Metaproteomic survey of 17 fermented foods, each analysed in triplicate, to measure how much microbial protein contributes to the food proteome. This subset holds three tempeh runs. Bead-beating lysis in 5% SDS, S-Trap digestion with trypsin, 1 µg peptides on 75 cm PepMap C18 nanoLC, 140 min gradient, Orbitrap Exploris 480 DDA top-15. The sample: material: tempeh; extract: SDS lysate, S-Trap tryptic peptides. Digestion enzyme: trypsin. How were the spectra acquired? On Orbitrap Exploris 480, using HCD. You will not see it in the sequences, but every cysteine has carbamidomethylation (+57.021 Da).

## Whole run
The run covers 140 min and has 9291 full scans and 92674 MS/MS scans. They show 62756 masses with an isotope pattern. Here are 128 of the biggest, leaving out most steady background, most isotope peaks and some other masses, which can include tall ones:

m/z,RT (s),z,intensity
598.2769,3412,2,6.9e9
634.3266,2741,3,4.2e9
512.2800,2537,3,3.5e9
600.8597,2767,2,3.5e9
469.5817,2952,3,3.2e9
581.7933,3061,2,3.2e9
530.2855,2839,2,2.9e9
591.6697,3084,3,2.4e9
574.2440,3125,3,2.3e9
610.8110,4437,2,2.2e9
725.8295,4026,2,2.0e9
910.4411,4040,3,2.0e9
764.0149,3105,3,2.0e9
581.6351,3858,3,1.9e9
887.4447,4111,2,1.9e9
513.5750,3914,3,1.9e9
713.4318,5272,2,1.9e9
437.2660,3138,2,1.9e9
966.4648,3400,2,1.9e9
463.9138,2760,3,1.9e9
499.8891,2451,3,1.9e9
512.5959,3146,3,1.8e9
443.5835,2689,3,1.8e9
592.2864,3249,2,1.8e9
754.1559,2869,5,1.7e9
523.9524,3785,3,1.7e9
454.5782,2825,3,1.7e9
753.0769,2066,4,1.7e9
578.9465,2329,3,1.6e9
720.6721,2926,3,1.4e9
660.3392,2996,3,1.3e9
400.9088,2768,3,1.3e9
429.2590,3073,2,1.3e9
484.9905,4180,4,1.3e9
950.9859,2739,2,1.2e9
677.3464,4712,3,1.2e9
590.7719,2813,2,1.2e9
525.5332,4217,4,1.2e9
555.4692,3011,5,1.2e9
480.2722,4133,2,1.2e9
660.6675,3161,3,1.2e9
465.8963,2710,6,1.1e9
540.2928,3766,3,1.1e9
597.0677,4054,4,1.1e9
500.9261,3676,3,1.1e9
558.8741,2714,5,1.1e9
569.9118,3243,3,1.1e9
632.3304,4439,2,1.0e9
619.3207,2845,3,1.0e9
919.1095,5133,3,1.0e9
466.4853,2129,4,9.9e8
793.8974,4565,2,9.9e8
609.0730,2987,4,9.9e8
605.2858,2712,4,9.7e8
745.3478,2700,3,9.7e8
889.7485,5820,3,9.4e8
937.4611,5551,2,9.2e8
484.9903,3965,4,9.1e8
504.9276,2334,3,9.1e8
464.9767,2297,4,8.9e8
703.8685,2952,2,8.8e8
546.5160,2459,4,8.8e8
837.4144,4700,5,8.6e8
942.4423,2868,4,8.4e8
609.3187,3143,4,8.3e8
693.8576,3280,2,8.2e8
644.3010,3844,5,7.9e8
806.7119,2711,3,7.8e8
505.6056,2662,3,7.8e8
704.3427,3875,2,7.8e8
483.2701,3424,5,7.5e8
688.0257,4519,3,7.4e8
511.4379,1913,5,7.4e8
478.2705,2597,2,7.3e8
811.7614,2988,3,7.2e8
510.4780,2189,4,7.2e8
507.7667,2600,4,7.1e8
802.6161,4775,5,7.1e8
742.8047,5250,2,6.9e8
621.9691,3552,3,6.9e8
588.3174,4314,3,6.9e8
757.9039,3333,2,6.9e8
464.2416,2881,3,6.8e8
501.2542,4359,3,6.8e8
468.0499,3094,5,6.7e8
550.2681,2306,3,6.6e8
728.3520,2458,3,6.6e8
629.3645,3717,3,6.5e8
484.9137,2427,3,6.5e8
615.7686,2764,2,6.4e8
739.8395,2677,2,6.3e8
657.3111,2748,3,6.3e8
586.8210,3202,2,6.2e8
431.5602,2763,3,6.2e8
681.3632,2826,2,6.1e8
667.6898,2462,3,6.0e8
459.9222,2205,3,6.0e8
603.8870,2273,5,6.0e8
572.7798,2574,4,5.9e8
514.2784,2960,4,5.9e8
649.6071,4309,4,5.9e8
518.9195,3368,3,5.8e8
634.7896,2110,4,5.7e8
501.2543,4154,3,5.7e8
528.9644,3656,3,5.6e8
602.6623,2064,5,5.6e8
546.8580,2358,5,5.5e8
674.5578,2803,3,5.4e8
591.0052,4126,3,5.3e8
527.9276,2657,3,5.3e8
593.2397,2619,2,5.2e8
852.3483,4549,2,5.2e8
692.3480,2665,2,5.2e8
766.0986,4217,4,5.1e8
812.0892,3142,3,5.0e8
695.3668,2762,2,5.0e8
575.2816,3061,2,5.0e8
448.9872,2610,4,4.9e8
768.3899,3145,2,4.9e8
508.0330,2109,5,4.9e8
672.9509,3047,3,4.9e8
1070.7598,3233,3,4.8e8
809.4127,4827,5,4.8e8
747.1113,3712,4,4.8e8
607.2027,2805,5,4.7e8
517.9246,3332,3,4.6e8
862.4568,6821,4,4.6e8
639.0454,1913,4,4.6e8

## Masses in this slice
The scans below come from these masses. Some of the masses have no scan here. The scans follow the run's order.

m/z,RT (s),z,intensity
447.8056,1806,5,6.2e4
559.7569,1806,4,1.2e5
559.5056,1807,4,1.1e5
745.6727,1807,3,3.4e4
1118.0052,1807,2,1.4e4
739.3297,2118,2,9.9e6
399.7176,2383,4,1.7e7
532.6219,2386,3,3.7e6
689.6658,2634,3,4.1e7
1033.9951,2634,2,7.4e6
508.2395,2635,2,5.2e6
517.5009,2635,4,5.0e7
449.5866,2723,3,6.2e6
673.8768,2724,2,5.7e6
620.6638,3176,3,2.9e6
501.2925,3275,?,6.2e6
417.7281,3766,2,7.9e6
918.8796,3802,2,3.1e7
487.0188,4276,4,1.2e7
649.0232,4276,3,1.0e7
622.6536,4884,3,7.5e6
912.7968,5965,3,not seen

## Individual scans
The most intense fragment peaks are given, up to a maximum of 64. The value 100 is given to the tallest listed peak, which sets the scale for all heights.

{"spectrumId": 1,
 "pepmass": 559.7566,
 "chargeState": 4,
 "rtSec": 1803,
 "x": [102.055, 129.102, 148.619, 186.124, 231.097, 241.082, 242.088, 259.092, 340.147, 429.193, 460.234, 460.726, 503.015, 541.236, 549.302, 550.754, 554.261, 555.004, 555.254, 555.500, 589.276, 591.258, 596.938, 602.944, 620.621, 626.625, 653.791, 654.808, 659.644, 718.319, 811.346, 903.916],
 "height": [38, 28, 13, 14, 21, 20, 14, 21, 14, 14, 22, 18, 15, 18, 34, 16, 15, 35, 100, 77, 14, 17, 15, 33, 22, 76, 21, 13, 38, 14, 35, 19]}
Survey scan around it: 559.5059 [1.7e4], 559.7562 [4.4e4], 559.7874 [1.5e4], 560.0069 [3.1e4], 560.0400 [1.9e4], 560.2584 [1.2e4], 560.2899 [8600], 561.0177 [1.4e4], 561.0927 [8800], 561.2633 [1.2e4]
Peptide call: EEVAGKGEEEEEHAGRGHER isolated at M+1
Assignment confidence: 0.90
What each peak is: y8(2+) at 460.234 | y10(2+) at 589.276 | y11(2+) at 653.791 | y12(2+) at 718.319 | y14(2+) at 811.346 | y14(3+) at 541.236 | y16(2+) at 903.916 | y16(3+) at 602.944 | y17(3+) at 626.625 | y18(3+) at 659.644 | b2 at 259.092 | b4 at 429.193 | b2-H2O at 241.082 | b3-H2O at 340.147 | a1 at 102.055 | a2 at 231.097 | parent-H2O(4+) at 555.004 | parent-NH3(4+) at 555.254 | int. GK at 186.124 | parent-NH3(4+) iso1 at 555.500

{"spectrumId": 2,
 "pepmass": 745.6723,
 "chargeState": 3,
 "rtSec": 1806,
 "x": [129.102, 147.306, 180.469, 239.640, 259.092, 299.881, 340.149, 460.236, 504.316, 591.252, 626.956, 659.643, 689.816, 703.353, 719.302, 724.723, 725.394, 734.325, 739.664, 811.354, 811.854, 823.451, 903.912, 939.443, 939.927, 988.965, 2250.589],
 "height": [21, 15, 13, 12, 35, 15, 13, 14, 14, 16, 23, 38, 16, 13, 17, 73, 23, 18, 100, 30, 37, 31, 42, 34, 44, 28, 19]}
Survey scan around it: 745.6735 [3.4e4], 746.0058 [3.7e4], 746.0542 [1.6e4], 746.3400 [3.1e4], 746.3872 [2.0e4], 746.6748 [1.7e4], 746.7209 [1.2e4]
Peptide call: EEVAGKGEEEEEHAGRGHER
Assignment confidence: 0.90
What each peak is: y8(2+) at 460.236 | y14(2+) at 811.354 | y16(2+) at 903.912 | y18(2+) at 988.965 | y18(3+) at 659.643 | b2 at 259.092 | b3-H2O at 340.149 | parent-H2O(3+) at 739.664 | y14(2+) iso1 at 811.854

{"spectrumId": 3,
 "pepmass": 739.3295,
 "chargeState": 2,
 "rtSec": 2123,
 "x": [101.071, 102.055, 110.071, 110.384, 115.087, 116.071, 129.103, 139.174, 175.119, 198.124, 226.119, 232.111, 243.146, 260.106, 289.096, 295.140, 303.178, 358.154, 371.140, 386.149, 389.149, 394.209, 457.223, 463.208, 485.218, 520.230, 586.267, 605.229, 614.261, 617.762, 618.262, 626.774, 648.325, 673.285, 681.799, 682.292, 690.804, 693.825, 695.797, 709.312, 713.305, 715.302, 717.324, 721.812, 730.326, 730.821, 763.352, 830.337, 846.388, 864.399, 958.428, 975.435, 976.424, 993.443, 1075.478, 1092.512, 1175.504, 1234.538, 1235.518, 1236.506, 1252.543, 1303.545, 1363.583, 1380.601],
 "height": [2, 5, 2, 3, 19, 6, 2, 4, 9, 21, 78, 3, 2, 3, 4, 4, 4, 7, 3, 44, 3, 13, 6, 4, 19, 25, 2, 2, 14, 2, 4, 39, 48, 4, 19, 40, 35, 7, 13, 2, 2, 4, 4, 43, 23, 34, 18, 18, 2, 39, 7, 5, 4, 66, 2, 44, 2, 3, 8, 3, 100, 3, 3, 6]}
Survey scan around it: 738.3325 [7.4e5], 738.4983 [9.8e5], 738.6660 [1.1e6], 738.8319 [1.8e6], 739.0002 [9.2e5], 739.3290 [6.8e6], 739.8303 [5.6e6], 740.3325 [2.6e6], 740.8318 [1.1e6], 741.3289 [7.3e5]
Peptide call: PQCVETDKGCQR
Assignment confidence: 0.99
What each peak is: y1 at 175.119 | y2 at 303.178 | y3 at 463.208 | y4 at 520.230 | y5 at 648.325 | y6 at 763.352 | y7 at 864.399 | y8 at 993.443 | y9 at 1092.512 | y10 at 1252.543 | y10(2+) at 626.774 | y11 at 1380.601 | y11(2+) at 690.804 | b2 at 226.119 | b3 at 386.149 | b4 at 485.218 | b5 at 614.261 | b6 at 715.302 | b7 at 830.337 | b8 at 958.428 | b11 at 1303.545 | y7-H2O at 846.388 | y8-H2O at 975.435 | y8-NH3 at 976.424 | y9-NH3 at 1075.478 | y10-H2O at 1234.538 | y10-NH3 at 1235.518 | y10-NH3(2+) at 618.262 | y11-NH3 at 1363.583 | y11-H2O(2+) at 681.799 | y11-NH3(2+) at 682.292 | a2 at 198.124 | a3 at 358.154 | a4 at 457.223 | a5 at 586.267 | parent-H2O(2+) at 730.326 | parent-NH3(2+) at 730.821 | int. CV-CO at 232.111 | int. CV at 260.106 | int. QC at 289.096 | int. CVE-H2O at 371.140 | int. CVE at 389.149 | Imm-Q at 101.071 | Imm-E at 102.055

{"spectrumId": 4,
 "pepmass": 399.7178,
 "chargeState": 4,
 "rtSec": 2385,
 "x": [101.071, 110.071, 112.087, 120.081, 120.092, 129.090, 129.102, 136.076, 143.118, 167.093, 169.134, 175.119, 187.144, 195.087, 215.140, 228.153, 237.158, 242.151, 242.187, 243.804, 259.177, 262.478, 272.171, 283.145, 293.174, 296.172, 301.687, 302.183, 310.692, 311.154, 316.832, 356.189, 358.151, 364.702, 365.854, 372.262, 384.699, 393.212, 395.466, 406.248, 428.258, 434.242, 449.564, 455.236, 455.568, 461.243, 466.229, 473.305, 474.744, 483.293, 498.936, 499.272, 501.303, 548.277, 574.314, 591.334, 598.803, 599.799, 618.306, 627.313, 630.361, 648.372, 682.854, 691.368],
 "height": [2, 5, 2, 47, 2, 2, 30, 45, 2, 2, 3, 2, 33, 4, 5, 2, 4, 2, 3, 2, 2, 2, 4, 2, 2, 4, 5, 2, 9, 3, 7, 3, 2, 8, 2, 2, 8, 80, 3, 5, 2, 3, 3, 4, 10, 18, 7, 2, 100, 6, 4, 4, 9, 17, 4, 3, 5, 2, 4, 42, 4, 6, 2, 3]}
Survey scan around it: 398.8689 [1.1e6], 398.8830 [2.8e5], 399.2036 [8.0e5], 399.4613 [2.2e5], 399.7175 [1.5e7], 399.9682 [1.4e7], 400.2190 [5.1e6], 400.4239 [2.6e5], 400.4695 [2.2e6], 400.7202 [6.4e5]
Peptide call: TLKGTFYGHYRPR
Assignment confidence: 0.99
What each peak is: y1 at 175.119 | y2 at 272.171 | y4 at 591.334 | y4(2+) at 296.172 | y5(2+) at 364.702 | y6(2+) at 393.212 | y6(3+) at 262.478 | y7(2+) at 474.744 | y7(3+) at 316.832 | y8(2+) at 548.277 | y8(3+) at 365.854 | y9(2+) at 598.803 | y10(2+) at 627.313 | y11(3+) at 461.243 | y12(3+) at 498.936 | b2 at 215.140 | b5 at 501.303 | b6 at 648.372 | y4-NH3 at 574.314 | y5-NH3(2+) at 356.189 | y6-NH3(2+) at 384.699 | y7-NH3(2+) at 466.229 | y10-H2O(2+) at 618.306 | b5-H2O at 483.293 | b5-H2O(2+) at 242.151 | b6-H2O at 630.361 | a2 at 187.144 | a5 at 473.305 | int. GH-CO at 167.093 | int. GH at 195.087 | int. LK at 242.187 | int. YGH at 358.151 | int. KGTF at 434.242 | Imm-H at 110.071 | Imm-R-NH3 at 112.087 | Imm-F at 120.081 | Imm-Y at 136.076 | y12(3+) iso1 at 499.272

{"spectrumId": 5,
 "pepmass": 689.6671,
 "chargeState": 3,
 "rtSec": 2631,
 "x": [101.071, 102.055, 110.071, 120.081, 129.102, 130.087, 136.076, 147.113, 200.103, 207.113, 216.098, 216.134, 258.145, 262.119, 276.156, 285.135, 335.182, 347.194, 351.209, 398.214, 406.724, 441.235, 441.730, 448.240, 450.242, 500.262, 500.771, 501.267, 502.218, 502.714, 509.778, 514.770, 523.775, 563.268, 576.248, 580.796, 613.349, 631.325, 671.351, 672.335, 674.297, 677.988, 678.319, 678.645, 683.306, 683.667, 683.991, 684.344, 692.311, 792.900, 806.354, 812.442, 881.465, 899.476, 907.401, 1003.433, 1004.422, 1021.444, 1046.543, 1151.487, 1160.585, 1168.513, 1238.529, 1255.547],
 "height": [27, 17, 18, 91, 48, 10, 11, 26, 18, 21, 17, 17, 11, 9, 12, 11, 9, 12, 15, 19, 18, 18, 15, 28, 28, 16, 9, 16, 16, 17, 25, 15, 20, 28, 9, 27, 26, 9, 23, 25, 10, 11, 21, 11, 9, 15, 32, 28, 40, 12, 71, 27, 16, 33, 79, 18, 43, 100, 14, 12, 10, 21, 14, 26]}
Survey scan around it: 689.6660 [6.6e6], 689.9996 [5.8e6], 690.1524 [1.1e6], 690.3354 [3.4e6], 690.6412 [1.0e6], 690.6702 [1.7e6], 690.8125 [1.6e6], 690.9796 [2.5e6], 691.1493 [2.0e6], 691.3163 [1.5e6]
Peptide call: SKHFLAQSFNTNEDTAEK
Assignment confidence: 0.99
What each peak is: y1 at 147.113 | y2 at 276.156 | y3 at 347.194 | y4 at 448.240 | y5 at 563.268 | y6 at 692.311 | y7 at 806.354 | y8 at 907.401 | y9 at 1021.444 | y10 at 1168.513 | y11 at 1255.547 | b2 at 216.134 | b4 at 500.262 | b5 at 613.349 | b7 at 812.442 | b7(2+) at 406.724 | b8 at 899.476 | b8(2+) at 450.242 | b9 at 1046.543 | b9(2+) at 523.775 | b10 at 1160.585 | b10(2+) at 580.796 | b11(2+) at 631.325 | y1-H2O at 129.102 | y1-NH3 at 130.087 | y2-H2O at 258.145 | y6-H2O at 674.297 | y9-H2O at 1003.433 | y9-NH3 at 1004.422 | y9-H2O(2+) at 502.218 | y9-NH3(2+) at 502.714 | y10-NH3 at 1151.487 | y10-NH3(2+) at 576.248 | y11-NH3 at 1238.529 | y12-H2O(2+) at 683.306 | b3-H2O at 335.182 | b7-NH3(2+) at 398.214 | b8-H2O at 881.465 | b8-H2O(2+) at 441.235 | b8-NH3(2+) at 441.730 | b9-H2O(2+) at 514.770 | parent-H2O(3+) at 683.667 | parent-NH3(3+) at 683.991 | int. AQ at 200.103 | int. QS at 216.098 | int. FN at 262.119 | int. HF at 285.135 | Imm-Q at 101.071 | Imm-E at 102.055 | Imm-H at 110.071 | Imm-F at 120.081

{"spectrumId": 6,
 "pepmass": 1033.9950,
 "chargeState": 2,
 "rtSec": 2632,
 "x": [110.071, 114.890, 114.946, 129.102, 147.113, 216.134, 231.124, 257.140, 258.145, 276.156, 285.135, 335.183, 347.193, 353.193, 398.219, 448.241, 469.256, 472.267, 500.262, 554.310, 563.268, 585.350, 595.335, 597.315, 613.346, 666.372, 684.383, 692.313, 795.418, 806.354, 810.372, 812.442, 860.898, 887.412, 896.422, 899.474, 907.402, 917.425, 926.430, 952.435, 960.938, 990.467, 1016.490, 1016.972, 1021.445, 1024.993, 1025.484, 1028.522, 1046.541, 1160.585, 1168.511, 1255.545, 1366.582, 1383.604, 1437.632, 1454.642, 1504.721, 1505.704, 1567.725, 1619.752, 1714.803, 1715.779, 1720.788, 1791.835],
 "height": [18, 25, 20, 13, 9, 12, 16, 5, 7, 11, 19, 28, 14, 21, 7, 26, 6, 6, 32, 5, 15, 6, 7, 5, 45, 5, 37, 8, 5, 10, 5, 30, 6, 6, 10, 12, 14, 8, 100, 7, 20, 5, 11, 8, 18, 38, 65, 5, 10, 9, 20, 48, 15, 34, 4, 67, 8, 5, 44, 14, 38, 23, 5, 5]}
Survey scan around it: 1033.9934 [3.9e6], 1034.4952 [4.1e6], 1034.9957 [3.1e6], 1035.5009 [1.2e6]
Same neutral mass as scan 5, at another charge and at about the same time. Recurring here: scan 5's y4, y5, y6, y7, y8, y9, y10 and y11.
Peptide call: SKHFLAQSFNTNEDTAEK
Assignment confidence: 0.99
What each peak is: y1 at 147.113 | y2 at 276.156 | y3 at 347.193 | y4 at 448.241 | y5 at 563.268 | y6 at 692.313 | y7 at 806.354 | y8 at 907.402 | y9 at 1021.445 | y10 at 1168.511 | y11 at 1255.545 | y12 at 1383.604 | y13 at 1454.642 | y14 at 1567.725 | y15 at 1714.803 | y16(2+) at 926.430 | b2 at 216.134 | b3 at 353.193 | b4 at 500.262 | b5 at 613.346 | b6 at 684.383 | b7 at 812.442 | b8 at 899.474 | b9 at 1046.541 | b10 at 1160.585 | b13 at 1504.721 | b14 at 1619.752 | b14(2+) at 810.372 | b15 at 1720.788 | b15(2+) at 860.898 | b16 at 1791.835 | b16(2+) at 896.422 | b17(2+) at 960.938 | y1-H2O at 129.102 | y2-H2O at 258.145 | y12-NH3 at 1366.582 | y16-H2O(2+) at 917.425 | b3-H2O at 335.183 | b5-H2O at 595.335 | b6-H2O at 666.372 | b7-NH3 at 795.418 | b16-H2O(2+) at 887.412 | b17-NH3(2+) at 952.435 | a4 at 472.267 | a5 at 585.350 | parent-H2O(2+) at 1024.993 | parent-NH3(2+) at 1025.484 | int. HF-CO at 257.140 | int. HF at 285.135 | int. HFL at 398.219 | int. HFLA at 469.256 | Imm-H at 110.071

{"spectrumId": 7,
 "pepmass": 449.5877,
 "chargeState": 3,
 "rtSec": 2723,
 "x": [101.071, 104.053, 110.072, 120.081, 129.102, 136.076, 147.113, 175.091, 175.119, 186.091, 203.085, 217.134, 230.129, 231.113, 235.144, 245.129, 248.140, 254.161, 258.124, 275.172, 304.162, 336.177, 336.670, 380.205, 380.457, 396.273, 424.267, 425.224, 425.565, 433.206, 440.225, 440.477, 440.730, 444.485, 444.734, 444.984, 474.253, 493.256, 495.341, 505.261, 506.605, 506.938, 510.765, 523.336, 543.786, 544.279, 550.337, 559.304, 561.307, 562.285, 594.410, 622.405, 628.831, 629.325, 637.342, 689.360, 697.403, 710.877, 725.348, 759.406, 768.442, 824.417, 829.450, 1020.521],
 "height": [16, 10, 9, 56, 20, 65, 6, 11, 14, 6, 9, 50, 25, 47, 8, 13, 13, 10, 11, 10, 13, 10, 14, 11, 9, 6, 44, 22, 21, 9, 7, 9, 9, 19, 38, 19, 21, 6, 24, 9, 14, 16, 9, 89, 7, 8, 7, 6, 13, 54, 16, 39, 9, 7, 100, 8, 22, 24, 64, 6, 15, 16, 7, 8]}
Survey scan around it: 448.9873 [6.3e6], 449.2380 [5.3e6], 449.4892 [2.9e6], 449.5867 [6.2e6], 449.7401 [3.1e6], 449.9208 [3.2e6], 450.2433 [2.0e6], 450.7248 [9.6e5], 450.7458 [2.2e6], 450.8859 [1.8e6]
Peptide call: RGPLVVYGTEGAK
Assignment confidence: 0.99
What each peak is: y1 at 147.113 | y3 at 275.172 | y5 at 505.261 | y6 at 562.285 | y7 at 725.348 | y8 at 824.417 | b4 at 424.267 | b5 at 523.336 | b6 at 622.405 | y1-H2O at 129.102 | b7-NH3 at 768.442 | a4 at 396.273 | a5 at 495.341 | a6 at 594.410 | Imm-Y at 136.076

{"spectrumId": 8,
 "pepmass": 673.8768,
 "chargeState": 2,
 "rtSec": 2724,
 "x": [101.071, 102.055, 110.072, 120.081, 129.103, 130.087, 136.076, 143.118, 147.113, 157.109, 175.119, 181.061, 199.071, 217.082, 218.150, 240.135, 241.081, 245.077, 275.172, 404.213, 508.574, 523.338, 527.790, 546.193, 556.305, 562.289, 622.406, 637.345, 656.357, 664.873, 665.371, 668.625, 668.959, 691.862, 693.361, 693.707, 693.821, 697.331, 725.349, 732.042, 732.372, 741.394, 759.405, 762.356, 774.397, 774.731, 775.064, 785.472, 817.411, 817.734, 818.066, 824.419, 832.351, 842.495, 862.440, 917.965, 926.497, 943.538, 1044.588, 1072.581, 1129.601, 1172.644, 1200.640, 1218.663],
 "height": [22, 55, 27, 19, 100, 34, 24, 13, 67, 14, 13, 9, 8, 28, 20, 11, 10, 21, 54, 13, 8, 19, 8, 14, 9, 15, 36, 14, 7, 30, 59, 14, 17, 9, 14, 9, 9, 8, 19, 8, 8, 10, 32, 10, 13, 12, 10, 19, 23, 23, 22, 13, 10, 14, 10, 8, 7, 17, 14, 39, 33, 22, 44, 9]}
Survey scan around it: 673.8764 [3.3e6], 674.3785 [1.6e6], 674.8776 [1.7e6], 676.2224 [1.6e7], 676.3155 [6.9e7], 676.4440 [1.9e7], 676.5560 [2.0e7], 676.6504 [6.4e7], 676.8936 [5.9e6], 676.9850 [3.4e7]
Same neutral mass as scan 7, at another charge and at about the same time. Recurring here: scan 7's b5, b6, y1, y3, y6, y7 and y8.
Peptide call: RGPLVVYGTEGAK
Assignment confidence: 0.99
What each peak is: y1 at 147.113 | y2 at 218.150 | y3 at 275.172 | y4 at 404.213 | y6 at 562.289 | y7 at 725.349 | y8 at 824.419 | b5 at 523.338 | b6 at 622.406 | b7 at 785.472 | b8 at 842.495 | b9 at 943.538 | b10 at 1072.581 | b11 at 1129.601 | b12 at 1200.640 | y1-H2O at 129.103 | y1-NH3 at 130.087 | y12-H2O at 1172.644 | b10-H2O(2+) at 527.790 | b11-H2O(2+) at 556.305 | a10 at 1044.588 | parent-H2O(2+) at 664.873 | parent-NH3(2+) at 665.371 | Imm-E at 102.055 | Imm-Y at 136.076

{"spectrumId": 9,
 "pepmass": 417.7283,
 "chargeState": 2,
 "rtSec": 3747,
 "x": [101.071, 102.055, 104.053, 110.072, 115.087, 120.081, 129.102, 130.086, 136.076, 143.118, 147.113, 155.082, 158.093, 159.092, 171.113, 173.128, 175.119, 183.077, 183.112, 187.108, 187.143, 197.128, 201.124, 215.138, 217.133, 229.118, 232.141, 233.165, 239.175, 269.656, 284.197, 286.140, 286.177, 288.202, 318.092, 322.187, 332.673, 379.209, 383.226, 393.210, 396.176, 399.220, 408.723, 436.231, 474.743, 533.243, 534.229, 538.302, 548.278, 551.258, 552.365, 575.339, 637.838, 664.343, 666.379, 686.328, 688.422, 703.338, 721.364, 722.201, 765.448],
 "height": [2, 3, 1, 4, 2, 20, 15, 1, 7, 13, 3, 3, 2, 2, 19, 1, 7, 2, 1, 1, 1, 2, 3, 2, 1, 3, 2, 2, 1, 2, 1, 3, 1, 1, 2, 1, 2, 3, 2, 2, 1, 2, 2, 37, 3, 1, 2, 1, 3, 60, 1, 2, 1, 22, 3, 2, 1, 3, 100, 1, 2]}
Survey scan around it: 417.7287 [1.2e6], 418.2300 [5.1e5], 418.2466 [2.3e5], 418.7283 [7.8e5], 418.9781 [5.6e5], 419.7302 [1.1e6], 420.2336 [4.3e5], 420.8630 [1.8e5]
Peptide call: IGLDNFR
Assignment confidence: 0.99
What each peak is: y1 at 175.119 | y2 at 322.187 | y3 at 436.231 | y4 at 551.258 | y5 at 664.343 | y5(2+) at 332.673 | y6 at 721.364 | b2 at 171.113 | b3 at 284.197 | b4 at 399.220 | y1-NH3 at 158.093 | y4-H2O at 533.243 | y4-NH3 at 534.229 | a2 at 143.118 | parent-H2O(2+) at 408.723 | int. LD-CO at 201.124 | int. LD at 229.118 | int. GLD at 286.140 | Imm-F at 120.081

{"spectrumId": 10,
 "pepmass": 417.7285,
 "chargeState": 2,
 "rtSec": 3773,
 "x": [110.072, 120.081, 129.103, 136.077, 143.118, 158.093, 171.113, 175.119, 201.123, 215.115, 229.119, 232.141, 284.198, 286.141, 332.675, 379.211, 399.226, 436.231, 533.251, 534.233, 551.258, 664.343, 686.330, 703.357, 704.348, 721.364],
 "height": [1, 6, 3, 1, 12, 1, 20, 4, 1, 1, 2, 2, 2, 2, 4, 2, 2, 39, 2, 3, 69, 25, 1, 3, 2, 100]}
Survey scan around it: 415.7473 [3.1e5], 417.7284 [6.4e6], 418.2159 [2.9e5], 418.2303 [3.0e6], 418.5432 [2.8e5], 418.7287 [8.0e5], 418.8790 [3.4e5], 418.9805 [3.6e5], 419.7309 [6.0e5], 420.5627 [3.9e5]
The same precursor as scan 9 and at about the same time. Recurring here: scan 9's b3, b4, y1, y3, y4, y5, y5(2+) and y6.
Peptide call: IGLDNFR
Assignment confidence: 0.99
What each peak is: y1 at 175.119 | y3 at 436.231 | y4 at 551.258 | y5 at 664.343 | y5(2+) at 332.675 | y6 at 721.364 | b2 at 171.113 | b3 at 284.198 | b4 at 399.226 | y1-NH3 at 158.093 | y4-H2O at 533.251 | y4-NH3 at 534.233 | y6-H2O at 703.357 | a2 at 143.118 | int. LD-CO at 201.123 | int. LD at 229.119 | int. GLD at 286.141 | Imm-F at 120.081

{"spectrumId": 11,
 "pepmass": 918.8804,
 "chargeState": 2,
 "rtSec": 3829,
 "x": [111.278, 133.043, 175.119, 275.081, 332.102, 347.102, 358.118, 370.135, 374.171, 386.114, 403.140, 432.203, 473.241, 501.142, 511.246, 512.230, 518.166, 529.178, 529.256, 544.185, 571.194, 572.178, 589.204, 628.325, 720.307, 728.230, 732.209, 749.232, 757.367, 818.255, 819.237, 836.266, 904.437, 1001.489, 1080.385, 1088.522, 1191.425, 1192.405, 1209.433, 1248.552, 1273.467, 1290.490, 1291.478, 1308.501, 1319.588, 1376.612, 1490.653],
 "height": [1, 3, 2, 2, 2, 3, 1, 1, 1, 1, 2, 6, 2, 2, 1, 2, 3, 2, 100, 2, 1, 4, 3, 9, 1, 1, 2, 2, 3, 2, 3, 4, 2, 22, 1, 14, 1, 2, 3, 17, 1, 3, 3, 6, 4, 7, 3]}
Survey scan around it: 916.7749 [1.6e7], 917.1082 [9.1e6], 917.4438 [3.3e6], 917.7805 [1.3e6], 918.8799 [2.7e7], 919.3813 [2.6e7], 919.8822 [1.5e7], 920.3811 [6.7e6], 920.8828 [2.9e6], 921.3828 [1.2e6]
Peptide call: ADCNGACSPFEVPPCR
Assignment confidence: 0.99
What each peak is: y1 at 175.119 | y3 at 432.203 | y4 at 529.256 | y5 at 628.325 | y6 at 757.367 | y7 at 904.437 | y8 at 1001.489 | y9 at 1088.522 | y10 at 1248.552 | y11 at 1319.588 | y12 at 1376.612 | y13 at 1490.653 | b3 at 347.102 | b5 at 518.166 | b6 at 589.204 | b7 at 749.232 | b8 at 836.266 | b10 at 1080.385 | b11 at 1209.433 | b12 at 1308.501 | y4-H2O at 511.246 | y4-NH3 at 512.230 | b5-NH3 at 501.142 | b6-H2O at 571.194 | b6-NH3 at 572.178 | b7-NH3 at 732.209 | b8-H2O at 818.255 | b8-NH3 at 819.237 | b11-H2O at 1191.425 | b11-NH3 at 1192.405 | b12-H2O at 1290.490 | b12-NH3 at 1291.478 | int. CN at 275.081 | int. CNG at 332.102 | int. PFE at 374.171 | int. CNGA at 403.140 | int. PFEV at 473.241 | Imm-C(cam) at 133.043

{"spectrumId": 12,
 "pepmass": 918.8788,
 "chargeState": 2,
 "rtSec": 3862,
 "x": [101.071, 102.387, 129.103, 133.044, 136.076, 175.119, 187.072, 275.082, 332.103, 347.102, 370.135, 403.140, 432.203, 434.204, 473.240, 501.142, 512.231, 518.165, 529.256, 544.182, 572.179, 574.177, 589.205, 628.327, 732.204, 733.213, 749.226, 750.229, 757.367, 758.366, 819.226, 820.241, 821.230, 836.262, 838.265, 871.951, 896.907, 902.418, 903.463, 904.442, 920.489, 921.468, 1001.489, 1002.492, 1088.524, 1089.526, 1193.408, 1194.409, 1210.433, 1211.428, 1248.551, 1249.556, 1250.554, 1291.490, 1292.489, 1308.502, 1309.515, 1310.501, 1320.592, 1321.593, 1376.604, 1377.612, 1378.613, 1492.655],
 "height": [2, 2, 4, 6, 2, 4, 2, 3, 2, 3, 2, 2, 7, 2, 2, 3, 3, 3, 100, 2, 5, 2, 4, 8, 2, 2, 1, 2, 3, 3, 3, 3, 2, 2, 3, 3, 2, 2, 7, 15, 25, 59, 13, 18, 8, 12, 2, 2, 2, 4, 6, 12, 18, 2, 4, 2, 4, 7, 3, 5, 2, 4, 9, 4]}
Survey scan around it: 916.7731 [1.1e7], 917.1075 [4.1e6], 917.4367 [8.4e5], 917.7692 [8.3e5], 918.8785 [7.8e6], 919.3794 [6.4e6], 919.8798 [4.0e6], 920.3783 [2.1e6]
Same precursor as scan 11. The peaks in common include that scan's y4, y5, y6, y7, y8, y9, y10 and y12.
Peptide call: ADCNGACSPFEVPPCR
Assignment confidence: 0.99
What each peak is: y1 at 175.119 | y3 at 432.203 | y4 at 529.256 | y5 at 628.327 | y6 at 757.367 | y7 at 904.442 | y8 at 1001.489 | y9 at 1088.524 | y10 at 1248.551 | y12 at 1376.604 | b2 at 187.072 | b3 at 347.102 | b5 at 518.165 | b6 at 589.205 | b8 at 836.262 | b12 at 1308.502 | y4-NH3 at 512.231 | b5-NH3 at 501.142 | b6-NH3 at 572.179 | b7-NH3 at 732.204 | int. CN at 275.082 | int. CNG at 332.103 | int. CNGA at 403.140 | int. PFEV at 473.240 | Imm-C(cam) at 133.044

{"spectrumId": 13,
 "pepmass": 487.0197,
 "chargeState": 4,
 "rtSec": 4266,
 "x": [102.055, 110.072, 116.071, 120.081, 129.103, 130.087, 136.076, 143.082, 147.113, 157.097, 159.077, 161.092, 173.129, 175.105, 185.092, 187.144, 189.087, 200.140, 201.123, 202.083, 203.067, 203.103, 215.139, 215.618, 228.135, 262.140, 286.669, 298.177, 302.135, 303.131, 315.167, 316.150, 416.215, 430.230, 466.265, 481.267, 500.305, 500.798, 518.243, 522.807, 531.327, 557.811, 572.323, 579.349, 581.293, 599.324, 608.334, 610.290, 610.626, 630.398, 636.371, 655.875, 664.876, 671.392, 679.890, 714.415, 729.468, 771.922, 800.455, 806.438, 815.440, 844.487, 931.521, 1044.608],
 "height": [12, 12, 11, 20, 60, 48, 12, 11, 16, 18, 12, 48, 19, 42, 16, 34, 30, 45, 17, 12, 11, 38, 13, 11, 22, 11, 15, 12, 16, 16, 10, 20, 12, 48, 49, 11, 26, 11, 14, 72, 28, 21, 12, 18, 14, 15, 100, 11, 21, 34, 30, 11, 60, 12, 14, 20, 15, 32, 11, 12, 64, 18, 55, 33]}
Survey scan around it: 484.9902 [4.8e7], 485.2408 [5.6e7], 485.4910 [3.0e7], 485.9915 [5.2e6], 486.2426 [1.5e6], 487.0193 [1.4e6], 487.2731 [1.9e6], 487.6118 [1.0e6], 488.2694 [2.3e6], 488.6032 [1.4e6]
Peptide call: TTLSDVLTDAKEKLPADK
Assignment confidence: 0.99
What each peak is: y1 at 147.113 | y2 at 262.140 | y4 at 430.230 | y4(2+) at 215.618 | y7 at 800.455 | y10(2+) at 557.811 | y11(2+) at 608.334 | y12(2+) at 664.876 | y13(2+) at 714.415 | y14(2+) at 771.922 | y15(2+) at 815.440 | b2 at 203.103 | b5 at 518.243 | y1-H2O at 129.103 | y1-NH3 at 130.087 | y3-H2O at 315.167 | y3-NH3 at 316.150 | y11-H2O(2+) at 599.324 | y12-H2O(2+) at 655.875 | y15-H2O(2+) at 806.438 | b2-H2O at 185.092 | b3-H2O at 298.177 | a2 at 175.105 | int. LS-CO at 173.129 | int. TL-CO at 187.144 | int. AK at 200.140 | int. LS at 201.123 | int. SD at 203.067 | int. TL at 215.139 | int. SDV at 302.135 | int. TDAK at 416.215 | Imm-E at 102.055

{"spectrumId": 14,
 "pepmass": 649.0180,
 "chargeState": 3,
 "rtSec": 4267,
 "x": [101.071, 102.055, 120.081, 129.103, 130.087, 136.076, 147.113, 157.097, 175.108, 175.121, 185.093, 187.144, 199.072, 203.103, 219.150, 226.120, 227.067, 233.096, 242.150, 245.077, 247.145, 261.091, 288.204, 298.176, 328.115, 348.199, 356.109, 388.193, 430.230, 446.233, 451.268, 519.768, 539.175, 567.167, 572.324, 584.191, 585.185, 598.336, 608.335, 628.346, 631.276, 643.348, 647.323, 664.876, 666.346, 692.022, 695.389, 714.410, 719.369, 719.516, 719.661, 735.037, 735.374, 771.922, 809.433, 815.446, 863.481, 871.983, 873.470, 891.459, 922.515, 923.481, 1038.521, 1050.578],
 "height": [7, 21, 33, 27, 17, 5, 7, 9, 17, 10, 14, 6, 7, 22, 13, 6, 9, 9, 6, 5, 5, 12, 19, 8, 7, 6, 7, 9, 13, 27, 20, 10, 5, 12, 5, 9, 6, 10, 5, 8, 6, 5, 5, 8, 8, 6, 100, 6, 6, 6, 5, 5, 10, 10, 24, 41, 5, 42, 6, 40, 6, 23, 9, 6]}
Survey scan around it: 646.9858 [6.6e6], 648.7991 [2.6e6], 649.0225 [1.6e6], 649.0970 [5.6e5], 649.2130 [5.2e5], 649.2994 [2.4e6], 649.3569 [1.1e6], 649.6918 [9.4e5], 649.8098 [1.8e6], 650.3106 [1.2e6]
Same neutral mass as scan 13, in a different charge state and at about the same time. Shared peaks include scan 13's b2, y1, y4, y11(2+), y12(2+), y13(2+), y14(2+) and y15(2+).
Peptide call: TTLSDVLTDAKEKLPADK
Assignment confidence: 0.99
What each peak is: y1 at 147.113 | y4 at 430.230 | y11(2+) at 608.335 | y12(2+) at 664.876 | y13(2+) at 714.410 | y14(2+) at 771.922 | y15(2+) at 815.446 | y16(2+) at 871.983 | y17(2+) at 922.515 | b2 at 203.103 | y1-H2O at 129.103 | y1-NH3 at 130.087 | b2-H2O at 185.093 | b3-H2O at 298.176 | b17-NH3(2+) at 891.459 | a2 at 175.108 | parent-NH3(3+) at 643.348 | Imm-E at 102.055
Likely interfering peptide: EDENNPFYLR (2+), giving y1 at 175.121 | b2 at 245.077 | y2 at 288.204 | y3 at 451.268 | y4 at 598.336 | y5 at 695.389 | y6 at 809.433 | y7 at 923.481

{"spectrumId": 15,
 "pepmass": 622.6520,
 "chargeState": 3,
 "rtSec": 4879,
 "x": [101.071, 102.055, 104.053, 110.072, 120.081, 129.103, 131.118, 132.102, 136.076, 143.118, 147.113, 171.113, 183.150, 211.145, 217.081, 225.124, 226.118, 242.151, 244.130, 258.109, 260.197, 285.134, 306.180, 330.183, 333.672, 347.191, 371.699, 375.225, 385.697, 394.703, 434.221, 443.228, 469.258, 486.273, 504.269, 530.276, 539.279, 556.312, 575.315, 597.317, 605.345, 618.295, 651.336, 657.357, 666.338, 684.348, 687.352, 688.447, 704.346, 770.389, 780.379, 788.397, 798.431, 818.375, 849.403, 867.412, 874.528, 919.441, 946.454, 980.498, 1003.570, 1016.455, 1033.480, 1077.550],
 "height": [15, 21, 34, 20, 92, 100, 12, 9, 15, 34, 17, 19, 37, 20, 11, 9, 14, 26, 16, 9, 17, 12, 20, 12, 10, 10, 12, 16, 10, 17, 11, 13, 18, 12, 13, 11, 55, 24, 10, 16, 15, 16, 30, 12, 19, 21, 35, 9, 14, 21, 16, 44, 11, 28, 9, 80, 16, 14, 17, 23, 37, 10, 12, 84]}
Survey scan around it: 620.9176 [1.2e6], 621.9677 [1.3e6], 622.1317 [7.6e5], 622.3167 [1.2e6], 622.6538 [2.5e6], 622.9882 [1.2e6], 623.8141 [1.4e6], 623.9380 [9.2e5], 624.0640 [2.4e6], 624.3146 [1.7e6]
Peptide call: GLKEQMTPLSEFEDKL isolated at M+1
Assignment confidence: 0.90
What each peak is: y1 at 132.102 | y2 at 260.197 | y3 at 375.225 | y4 at 504.269 | y5 at 651.336 | y6 at 780.379 | y7 at 867.412 | y8 at 980.498 | y9 at 1077.550 | y9(2+) at 539.279 | b2 at 171.113 | b5 at 556.312 | b6 at 687.352 | b7 at 788.397 | b7(2+) at 394.703 | b8(2+) at 443.228 | y7-H2O at 849.403 | y9-H2O(2+) at 530.276 | b7-H2O at 770.389 | b7-H2O(2+) at 385.697 | b8-H2O(2+) at 434.221 | a2 at 143.118 | int. PL-CO at 183.150 | int. PL at 211.145 | int. SE at 217.081 | int. DK at 244.130 | int. EQ at 258.109 | Imm-Q at 101.071 | Imm-E at 102.055 | Imm-M at 104.053 | Imm-F at 120.081
Likely interfering peptide: HFLAQSFNTNEDIAEK (3+), giving y1 at 147.113 | b2 at 285.134 | y3 at 347.191 | b4 at 469.258 | b5 at 597.317 | b6 at 684.348 | y6 at 704.346 | y8 at 919.441 | y9 at 1033.480

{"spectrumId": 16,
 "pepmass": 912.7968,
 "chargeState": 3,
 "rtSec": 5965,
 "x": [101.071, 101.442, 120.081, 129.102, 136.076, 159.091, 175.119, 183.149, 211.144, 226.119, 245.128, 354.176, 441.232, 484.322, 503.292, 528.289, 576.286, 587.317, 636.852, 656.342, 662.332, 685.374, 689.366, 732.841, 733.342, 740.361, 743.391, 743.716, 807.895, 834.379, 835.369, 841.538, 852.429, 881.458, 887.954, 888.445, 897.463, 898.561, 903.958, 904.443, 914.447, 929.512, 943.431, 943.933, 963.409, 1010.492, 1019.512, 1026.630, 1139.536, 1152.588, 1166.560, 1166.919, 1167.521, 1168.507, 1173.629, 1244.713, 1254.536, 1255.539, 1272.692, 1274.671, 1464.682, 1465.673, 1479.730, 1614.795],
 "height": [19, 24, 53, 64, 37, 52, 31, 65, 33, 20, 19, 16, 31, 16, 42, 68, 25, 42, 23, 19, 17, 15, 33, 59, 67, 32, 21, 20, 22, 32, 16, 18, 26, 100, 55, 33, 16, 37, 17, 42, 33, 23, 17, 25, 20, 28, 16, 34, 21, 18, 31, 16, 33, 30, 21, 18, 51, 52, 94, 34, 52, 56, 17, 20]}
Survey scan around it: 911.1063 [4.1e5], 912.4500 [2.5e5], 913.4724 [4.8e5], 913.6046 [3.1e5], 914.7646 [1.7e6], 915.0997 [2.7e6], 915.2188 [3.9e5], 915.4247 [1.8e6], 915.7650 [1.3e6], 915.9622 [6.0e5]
Peptide call: (+42.01)-VGYNPDKIPFVPISGFEGDNMIER
Assignment confidence: 0.70
Lower-ranked matches: VGYNPDK(+42.01)IPFVPISGFEGDNMIER [0.15]
What each peak is for the leading candidate: y1 at 175.119 | y5 at 662.332 | y7 at 834.379 | y8 at 963.409 | y10 at 1167.521 | y11 at 1254.536 | y13 at 1464.682 | y13(2+) at 732.841 | y16(2+) at 904.443 | b12(2+) at 685.374 | Imm-F at 120.081 | Imm-Y at 136.076 | y13(2+) iso1 at 733.342 | y11 iso1 at 1255.539 | y13 iso1 at 1465.673

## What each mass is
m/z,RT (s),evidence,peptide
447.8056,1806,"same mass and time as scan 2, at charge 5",EEVAGKGEEEEEHAGRGHER
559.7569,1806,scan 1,EEVAGKGEEEEEHAGRGHER isolated at M+1
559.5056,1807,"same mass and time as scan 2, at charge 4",EEVAGKGEEEEEHAGRGHER
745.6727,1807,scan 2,EEVAGKGEEEEEHAGRGHER
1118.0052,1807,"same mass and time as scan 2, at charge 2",EEVAGKGEEEEEHAGRGHER
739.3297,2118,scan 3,PQCVETDKGCQR
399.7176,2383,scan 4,TLKGTFYGHYRPR
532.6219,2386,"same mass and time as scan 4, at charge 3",TLKGTFYGHYRPR
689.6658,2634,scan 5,SKHFLAQSFNTNEDTAEK
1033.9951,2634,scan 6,SKHFLAQSFNTNEDTAEK
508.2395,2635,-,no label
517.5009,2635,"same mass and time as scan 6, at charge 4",SKHFLAQSFNTNEDTAEK
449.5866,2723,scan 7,RGPLVVYGTEGAK
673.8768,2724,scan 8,RGPLVVYGTEGAK
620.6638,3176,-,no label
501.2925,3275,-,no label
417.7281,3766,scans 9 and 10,IGLDNFR
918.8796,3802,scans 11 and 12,ADCNGACSPFEVPPCR
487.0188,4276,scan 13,TTLSDVLTDAKEKLPADK
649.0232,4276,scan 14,TTLSDVLTDAKEKLPADK
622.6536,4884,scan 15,GLKEQMTPLSEFEDKL isolated at M+1
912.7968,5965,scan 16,(+42.01)-VGYNPDKIPFVPISGFEGDNMIER (site uncertain)